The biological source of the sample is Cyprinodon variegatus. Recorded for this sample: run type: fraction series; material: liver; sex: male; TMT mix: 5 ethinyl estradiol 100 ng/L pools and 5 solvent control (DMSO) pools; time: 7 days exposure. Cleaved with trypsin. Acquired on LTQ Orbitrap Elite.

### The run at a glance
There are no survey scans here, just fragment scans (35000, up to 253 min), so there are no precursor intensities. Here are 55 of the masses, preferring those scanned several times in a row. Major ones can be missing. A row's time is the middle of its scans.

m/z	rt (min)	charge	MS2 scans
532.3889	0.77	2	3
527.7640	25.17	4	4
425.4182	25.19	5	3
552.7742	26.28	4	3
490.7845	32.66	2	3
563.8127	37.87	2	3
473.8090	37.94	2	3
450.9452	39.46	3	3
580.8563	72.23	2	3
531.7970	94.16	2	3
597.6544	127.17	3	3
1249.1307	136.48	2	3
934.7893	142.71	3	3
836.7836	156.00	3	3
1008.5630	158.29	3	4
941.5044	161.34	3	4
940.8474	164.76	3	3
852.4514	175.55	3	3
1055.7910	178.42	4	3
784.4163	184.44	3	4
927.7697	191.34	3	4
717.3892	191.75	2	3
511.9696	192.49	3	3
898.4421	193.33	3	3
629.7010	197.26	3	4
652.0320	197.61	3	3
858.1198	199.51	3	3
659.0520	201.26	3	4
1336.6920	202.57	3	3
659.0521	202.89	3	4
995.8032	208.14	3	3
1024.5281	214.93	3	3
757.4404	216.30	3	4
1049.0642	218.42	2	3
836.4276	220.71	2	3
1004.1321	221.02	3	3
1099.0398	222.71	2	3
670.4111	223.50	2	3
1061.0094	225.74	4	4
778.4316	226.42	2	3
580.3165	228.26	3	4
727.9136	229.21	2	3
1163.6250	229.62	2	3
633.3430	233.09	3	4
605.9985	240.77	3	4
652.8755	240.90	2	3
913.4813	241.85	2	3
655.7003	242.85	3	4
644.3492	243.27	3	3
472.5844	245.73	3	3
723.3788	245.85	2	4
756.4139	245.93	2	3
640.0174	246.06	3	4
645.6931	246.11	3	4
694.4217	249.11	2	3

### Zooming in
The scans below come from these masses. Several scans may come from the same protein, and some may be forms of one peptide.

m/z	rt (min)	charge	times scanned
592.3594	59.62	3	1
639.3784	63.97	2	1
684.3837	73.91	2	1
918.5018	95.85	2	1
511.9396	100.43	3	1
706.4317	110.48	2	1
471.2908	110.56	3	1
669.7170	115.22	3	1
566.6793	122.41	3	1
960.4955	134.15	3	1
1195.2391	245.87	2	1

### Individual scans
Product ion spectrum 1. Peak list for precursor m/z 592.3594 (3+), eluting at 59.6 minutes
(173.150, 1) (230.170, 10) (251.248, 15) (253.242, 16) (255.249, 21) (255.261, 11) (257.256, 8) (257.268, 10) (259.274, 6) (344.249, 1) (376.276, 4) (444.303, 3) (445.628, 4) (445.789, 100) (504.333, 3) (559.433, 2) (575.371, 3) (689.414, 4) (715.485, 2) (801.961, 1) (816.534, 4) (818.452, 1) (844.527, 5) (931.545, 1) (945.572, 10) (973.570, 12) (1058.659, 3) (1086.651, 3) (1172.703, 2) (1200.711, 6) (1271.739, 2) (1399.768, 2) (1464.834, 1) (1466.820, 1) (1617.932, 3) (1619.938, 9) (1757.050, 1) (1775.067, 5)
Annotated peaks: 376.28 y1 +K(tmt) | 504.33 y2 +Q | 575.37 y3 +A | 689.41 y4 +N | 931.55 y6 +EL | 715.49 b2 +(tmt)-K(tmt)Q | 844.53 b3 +E | 973.57 b4 +E | 1086.65 b5 +L | 1271.74 b7 +NA | 559.43 a1 | 816.53 a3 | 945.57 a4 | 1058.66 a5 | 1775.07 precursor | 230.17 intact tag
Best candidate: (tmt)-K(tmt)QEELNAQK(tmt)
Confidence: very high
Competing matches: n/a
Source protein: Nucleobindin 2 (A0A3Q2E7I9)

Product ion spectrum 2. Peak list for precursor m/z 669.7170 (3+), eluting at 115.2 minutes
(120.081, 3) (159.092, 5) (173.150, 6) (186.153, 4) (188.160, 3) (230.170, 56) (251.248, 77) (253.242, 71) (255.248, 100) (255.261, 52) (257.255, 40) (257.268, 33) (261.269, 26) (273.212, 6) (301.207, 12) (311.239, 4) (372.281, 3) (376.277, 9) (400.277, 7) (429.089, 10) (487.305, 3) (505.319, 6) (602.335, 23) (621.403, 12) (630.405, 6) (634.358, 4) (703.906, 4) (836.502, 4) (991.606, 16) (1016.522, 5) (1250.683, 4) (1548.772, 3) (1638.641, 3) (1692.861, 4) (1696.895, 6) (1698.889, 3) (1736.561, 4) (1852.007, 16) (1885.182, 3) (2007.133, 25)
Annotated peaks: 376.28 y1 +K(tmt) | 505.32 y2 +E | 634.36 y3 +E | 991.61 y4 +K(tmt) | 301.21 b1 +(tmt)-A | 400.28 b2 +V | 487.31 b3 +S | 602.34 b4 +D | 1016.52 b7 +WLD | 273.21 a1 | 372.28 a2 | 2007.13 precursor | 159.09 imm(W) | 230.17 intact tag
Best candidate: (tmt)-AVSDWLDK(tmt)EEK(tmt)
Confidence: high
Competing matches: n/a
Source protein: Interleukin enhancer binding factor 3b (A0A3Q2FMH3)

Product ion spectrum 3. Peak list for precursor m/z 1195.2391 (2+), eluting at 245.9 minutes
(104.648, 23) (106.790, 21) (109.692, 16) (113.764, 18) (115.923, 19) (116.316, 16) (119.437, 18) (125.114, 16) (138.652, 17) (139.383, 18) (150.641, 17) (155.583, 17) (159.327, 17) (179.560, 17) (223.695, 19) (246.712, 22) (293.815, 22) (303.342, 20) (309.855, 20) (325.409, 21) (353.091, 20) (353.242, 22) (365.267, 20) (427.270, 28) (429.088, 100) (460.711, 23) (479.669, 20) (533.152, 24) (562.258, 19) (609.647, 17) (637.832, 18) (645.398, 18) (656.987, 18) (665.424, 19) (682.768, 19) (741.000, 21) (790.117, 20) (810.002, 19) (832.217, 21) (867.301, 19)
Annotated peaks: no ion series assigned
Best candidate: no reliable match

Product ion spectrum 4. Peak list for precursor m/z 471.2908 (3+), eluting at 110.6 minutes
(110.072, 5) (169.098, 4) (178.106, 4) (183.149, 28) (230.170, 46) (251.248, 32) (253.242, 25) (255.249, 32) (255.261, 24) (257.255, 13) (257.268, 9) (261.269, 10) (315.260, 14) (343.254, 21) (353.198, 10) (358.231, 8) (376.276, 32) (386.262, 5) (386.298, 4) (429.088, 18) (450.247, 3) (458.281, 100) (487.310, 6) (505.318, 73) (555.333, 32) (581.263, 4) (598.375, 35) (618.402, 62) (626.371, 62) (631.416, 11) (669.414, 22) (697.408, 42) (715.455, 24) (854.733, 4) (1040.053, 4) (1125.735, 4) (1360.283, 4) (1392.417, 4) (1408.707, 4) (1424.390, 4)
Annotated peaks: 376.28 y1 +K(tmt) | 505.32 y2 +E | 618.40 y3 +L | 715.46 y4 +P | 358.23 y4^2+ | 343.25 b1 +(tmt)-I | 458.28 b2 +D | 555.33 b3 +P | 626.37 b4 +A | 697.41 b5 +A | 487.31 y2-H2O | 315.26 a1 | 598.38 a4 | 669.41 a5 | 169.10 internal PA | 230.17 intact tag
Best candidate: (tmt)-IDPAAPLEK(tmt)
Confidence: very high
Competing matches: n/a
Source protein: Alcohol dehydrogenase 1-like (A0A3Q2GMJ4)

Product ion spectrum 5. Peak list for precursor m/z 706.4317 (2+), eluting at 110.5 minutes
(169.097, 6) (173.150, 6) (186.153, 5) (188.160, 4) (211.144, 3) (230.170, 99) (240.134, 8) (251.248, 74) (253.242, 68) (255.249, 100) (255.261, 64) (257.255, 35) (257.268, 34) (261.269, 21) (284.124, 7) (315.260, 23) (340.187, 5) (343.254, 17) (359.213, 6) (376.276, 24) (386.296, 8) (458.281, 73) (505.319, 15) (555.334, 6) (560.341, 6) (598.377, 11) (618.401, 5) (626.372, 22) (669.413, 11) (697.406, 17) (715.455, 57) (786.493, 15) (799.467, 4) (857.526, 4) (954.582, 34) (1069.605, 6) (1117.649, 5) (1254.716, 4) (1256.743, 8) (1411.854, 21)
The same neutral mass as scan 4, at another charge and at about the same time. Shared peaks include that scan's b2, b3, b4, b5, y1, y2, y3 and y4.
Annotated peaks: 376.28 y1 +K(tmt) | 505.32 y2 +E | 618.40 y3 +L | 715.46 y4 +P | 786.49 y5 +A | 857.53 y6 +A | 954.58 y7 +P | 1069.61 y8 +D | 343.25 b1 +(tmt)-I | 458.28 b2 +D | 555.33 b3 +P | 626.37 b4 +A | 697.41 b5 +A | 315.26 a1 | 598.38 a4 | 669.41 a5 | 1411.85 precursor | 240.13 internal PAA | 284.12 internal DPA | 340.19 internal PLE | 230.17 intact tag
Best candidate: (tmt)-IDPAAPLEK(tmt)
Confidence: very high
Competing matches: n/a
Source protein: Alcohol dehydrogenase 1-like (A0A3Q2GMJ4)

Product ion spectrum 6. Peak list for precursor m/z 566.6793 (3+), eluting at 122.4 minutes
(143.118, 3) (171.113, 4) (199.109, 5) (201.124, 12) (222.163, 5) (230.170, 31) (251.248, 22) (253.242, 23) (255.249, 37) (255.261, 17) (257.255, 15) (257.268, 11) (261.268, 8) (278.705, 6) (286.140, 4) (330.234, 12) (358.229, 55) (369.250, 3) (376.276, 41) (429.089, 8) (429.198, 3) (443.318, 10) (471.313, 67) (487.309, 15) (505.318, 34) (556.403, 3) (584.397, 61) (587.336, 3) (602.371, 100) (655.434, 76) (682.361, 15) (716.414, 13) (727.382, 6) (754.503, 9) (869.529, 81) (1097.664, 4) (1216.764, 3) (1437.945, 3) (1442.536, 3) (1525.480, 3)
Annotated peaks: 376.28 y1 +K(tmt) | 505.32 y2 +E | 602.37 y3 +P | 716.41 y4 +N | 358.23 b1 +(tmt)-Q | 471.31 b2 +I | 584.40 b3 +I | 655.43 b4 +A | 754.50 b5 +V | 869.53 b6 +D | 487.31 y2-H2O | 330.23 a1 | 443.32 a2 | 556.40 a3 | 143.12 internal AV-CO | 171.11 internal AV | 286.14 internal AVD | 230.17 intact tag
Best candidate: (tmt)-QIIAVDINPEK(tmt)
Confidence: very high
Competing matches: n/a
Source protein: Alcohol dehydrogenase 1-like (A0A3Q2GMJ4)

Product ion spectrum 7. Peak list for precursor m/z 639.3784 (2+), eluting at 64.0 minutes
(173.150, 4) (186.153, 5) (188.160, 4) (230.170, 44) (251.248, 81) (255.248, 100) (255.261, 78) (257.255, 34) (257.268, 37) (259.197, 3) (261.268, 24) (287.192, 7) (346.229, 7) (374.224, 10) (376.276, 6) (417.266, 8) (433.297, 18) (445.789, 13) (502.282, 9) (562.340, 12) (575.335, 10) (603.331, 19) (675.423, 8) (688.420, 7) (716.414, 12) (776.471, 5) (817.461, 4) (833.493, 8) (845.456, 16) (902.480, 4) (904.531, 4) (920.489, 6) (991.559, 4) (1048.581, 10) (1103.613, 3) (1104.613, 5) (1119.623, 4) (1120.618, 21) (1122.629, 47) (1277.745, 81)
Annotated peaks: 376.28 y1 +K(tmt) | 433.30 y2 +G | 562.34 y3 +E | 675.42 y4 +L | 776.47 y5 +T | 833.49 y6 +G | 904.53 y7 +A | 991.56 y8 +S | 287.19 b1 +(tmt)-G | 374.22 b2 +S | 502.28 b4 +AG | 603.33 b5 +T | 716.41 b6 +L | 845.46 b7 +E | 902.48 b8 +G | 259.20 a1 | 346.23 a2 | 417.27 a3 | 575.34 a5 | 688.42 a6 | 817.46 a7 | 1277.75 precursor | 230.17 intact tag
Best candidate: (tmt)-GSAGTLEGK(tmt)
Confidence: very high
Competing matches: n/a
Source protein: Alcohol dehydrogenase 1-like (A0A3Q2GMJ4)

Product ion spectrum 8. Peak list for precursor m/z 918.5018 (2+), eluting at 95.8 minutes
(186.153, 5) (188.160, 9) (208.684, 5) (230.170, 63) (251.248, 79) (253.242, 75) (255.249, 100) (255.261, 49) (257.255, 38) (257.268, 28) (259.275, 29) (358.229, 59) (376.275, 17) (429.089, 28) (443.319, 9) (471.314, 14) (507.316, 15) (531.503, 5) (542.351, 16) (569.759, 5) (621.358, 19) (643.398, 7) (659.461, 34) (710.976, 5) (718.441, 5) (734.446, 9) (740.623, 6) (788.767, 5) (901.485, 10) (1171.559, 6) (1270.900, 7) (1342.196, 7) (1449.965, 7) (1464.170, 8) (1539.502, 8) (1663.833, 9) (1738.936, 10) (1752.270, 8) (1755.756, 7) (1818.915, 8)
Annotated peaks: 376.28 y1 +K(tmt) | 507.32 y2 +M | 621.36 y3 +N | 734.45 y4 +I | 358.23 b1 +(tmt)-Q | 471.31 b2 +L | 542.35 b3 +A | 643.40 b4 +T | 901.49 b6 +EE | 443.32 a2 | 230.17 intact tag
Best candidate: (tmt)-QLATEENSINMK(tmt)
Confidence: very high
Competing matches: n/a
Source protein: Nucleobindin 2 (A0A3Q2E7I9)

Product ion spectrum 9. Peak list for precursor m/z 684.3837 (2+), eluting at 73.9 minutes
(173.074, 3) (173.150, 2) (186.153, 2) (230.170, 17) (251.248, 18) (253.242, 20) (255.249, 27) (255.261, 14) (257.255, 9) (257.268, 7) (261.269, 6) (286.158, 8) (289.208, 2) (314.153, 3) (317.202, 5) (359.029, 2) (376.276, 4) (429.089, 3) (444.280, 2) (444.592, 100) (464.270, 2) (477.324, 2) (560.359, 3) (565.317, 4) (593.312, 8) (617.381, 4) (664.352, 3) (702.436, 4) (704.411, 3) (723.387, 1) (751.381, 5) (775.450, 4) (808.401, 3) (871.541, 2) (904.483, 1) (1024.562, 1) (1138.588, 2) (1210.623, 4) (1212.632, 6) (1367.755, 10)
Annotated peaks: 376.28 y1 +K(tmt) | 560.36 y3 +PS | 617.38 y4 +G | 704.41 y5 +S | 775.45 y6 +A | 904.48 y7 +E | 317.20 b1 +(tmt)-S | 464.27 b2 +F | 593.31 b3 +E | 664.35 b4 +A | 751.38 b5 +S | 808.40 b6 +G | 289.21 a1 | 565.32 a3 | 723.39 a5 | 1367.76 precursor | 230.17 intact tag
Best candidate: (tmt)-SFEASGPSK(tmt)
Confidence: very high
Competing matches: n/a
Source protein: Interleukin enhancer binding factor 3b (A0A3Q2FMH3)

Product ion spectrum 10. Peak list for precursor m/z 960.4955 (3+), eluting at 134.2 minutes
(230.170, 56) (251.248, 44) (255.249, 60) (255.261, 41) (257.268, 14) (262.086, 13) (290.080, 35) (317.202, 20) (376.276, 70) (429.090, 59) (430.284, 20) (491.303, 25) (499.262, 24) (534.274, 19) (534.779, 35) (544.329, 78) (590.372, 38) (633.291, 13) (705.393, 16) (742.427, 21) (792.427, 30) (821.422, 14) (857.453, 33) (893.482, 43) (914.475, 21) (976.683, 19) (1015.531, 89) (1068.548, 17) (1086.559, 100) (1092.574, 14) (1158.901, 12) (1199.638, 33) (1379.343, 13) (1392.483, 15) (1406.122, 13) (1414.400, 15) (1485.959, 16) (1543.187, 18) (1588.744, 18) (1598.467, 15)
Annotated peaks: 376.28 y1 +K(tmt) | 491.30 y2 +D | 590.37 y3 +V | 705.39 y4 +D | 792.43 y5 +S | 893.48 y6 +T | 1092.57 y8 +AQ | 317.20 b1 +(tmt)-S | 430.28 b2 +I | 544.33 b3 +N | 742.43 b5 +PT | 857.45 b6 +D | 914.48 b7 +G | 1015.53 b8 +T | 1086.56 b9 +A | 1199.64 b10 +I | 1068.55 b9-H2O | 262.09 internal C(cam)E-CO | 290.08 internal C(cam)E | 230.17 intact tag
Best candidate: (tmt)-SINPTDGTAIC(cam)EVSLAQTSDVDK(tmt)
Confidence: very high
Competing matches: n/a
Source protein: Aldehyde dehydrogenase domain-containing protein (A0A3Q2FSW7)

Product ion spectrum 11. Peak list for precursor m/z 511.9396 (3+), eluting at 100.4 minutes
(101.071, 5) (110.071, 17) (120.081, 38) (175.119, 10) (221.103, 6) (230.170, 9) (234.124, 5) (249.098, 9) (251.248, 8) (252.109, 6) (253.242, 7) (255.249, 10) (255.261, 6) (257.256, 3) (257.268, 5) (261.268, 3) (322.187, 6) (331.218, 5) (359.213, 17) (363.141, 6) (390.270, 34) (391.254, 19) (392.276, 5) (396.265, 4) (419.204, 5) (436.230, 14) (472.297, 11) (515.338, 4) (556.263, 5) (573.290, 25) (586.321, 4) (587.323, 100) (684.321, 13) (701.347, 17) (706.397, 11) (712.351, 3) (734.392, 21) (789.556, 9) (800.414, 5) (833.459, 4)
Annotated peaks: 175.12 y1 +R | 322.19 y2 +F | 436.23 y3 +N | 573.29 y4 +H | 701.35 y5 +Q | 800.41 y6 +V | 359.21 b1 +(tmt)-E | 472.30 b2 +L | 587.32 b3 +D | 734.39 b4 +F | 833.46 b5 +V | 419.20 y3-NH3 | 556.26 y4-NH3 | 684.32 y5-NH3 | 331.22 a1 | 706.40 a4 | 252.11 internal HN | 101.07 imm(Q) | 110.07 imm(H) | 120.08 imm(F) | 230.17 intact tag
Best candidate: (tmt)-ELDFVQHNFR
Confidence: very high
Competing matches: n/a
Source protein: Nucleobindin 2 (A0A3Q2E7I9)

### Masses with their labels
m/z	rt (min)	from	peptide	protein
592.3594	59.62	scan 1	(tmt)-K(tmt)QEELNAQK(tmt)	Nucleobindin 2 (A0A3Q2E7I9)
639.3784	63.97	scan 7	(tmt)-GSAGTLEGK(tmt)	Alcohol dehydrogenase 1-like (A0A3Q2GMJ4)
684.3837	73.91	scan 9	(tmt)-SFEASGPSK(tmt)	Interleukin enhancer binding factor 3b (A0A3Q2FMH3)
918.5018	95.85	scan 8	(tmt)-QLATEENSINMK(tmt)	Nucleobindin 2 (A0A3Q2E7I9)
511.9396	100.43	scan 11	(tmt)-ELDFVQHNFR	Nucleobindin 2 (A0A3Q2E7I9)
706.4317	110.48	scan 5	(tmt)-IDPAAPLEK(tmt)	Alcohol dehydrogenase 1-like (A0A3Q2GMJ4)
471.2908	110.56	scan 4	(tmt)-IDPAAPLEK(tmt)	Alcohol dehydrogenase 1-like (A0A3Q2GMJ4)
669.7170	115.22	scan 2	(tmt)-AVSDWLDK(tmt)EEK(tmt)	Interleukin enhancer binding factor 3b (A0A3Q2FMH3)
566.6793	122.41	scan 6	(tmt)-QIIAVDINPEK(tmt)	Alcohol dehydrogenase 1-like (A0A3Q2GMJ4)
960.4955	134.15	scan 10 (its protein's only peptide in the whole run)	(tmt)-SINPTDGTAIC(cam)EVSLAQTSDVDK(tmt)	Aldehyde dehydrogenase domain-containing protein (A0A3Q2FSW7) (rests on one peptide)
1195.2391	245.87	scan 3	unlabelled	-

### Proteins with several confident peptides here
- Scans 1, 8 and 11: 3 peptides of Nucleobindin 2 (A0A3Q2E7I9). These scans cover residues 88-97, 353-364 and 378-386 of its 416 residues.
- Scans 2 and 9: 2 peptides of Interleukin enhancer binding factor 3b (A0A3Q2FMH3). These scans cover residues 52-62 and 452-460 of its 694 residues.
- Scans 4, 5, 6 and 7: 3 peptides of Alcohol dehydrogenase 1-like (A0A3Q2GMJ4). These scans cover residues 116-124, 161-169 and 219-229 of its 348 residues.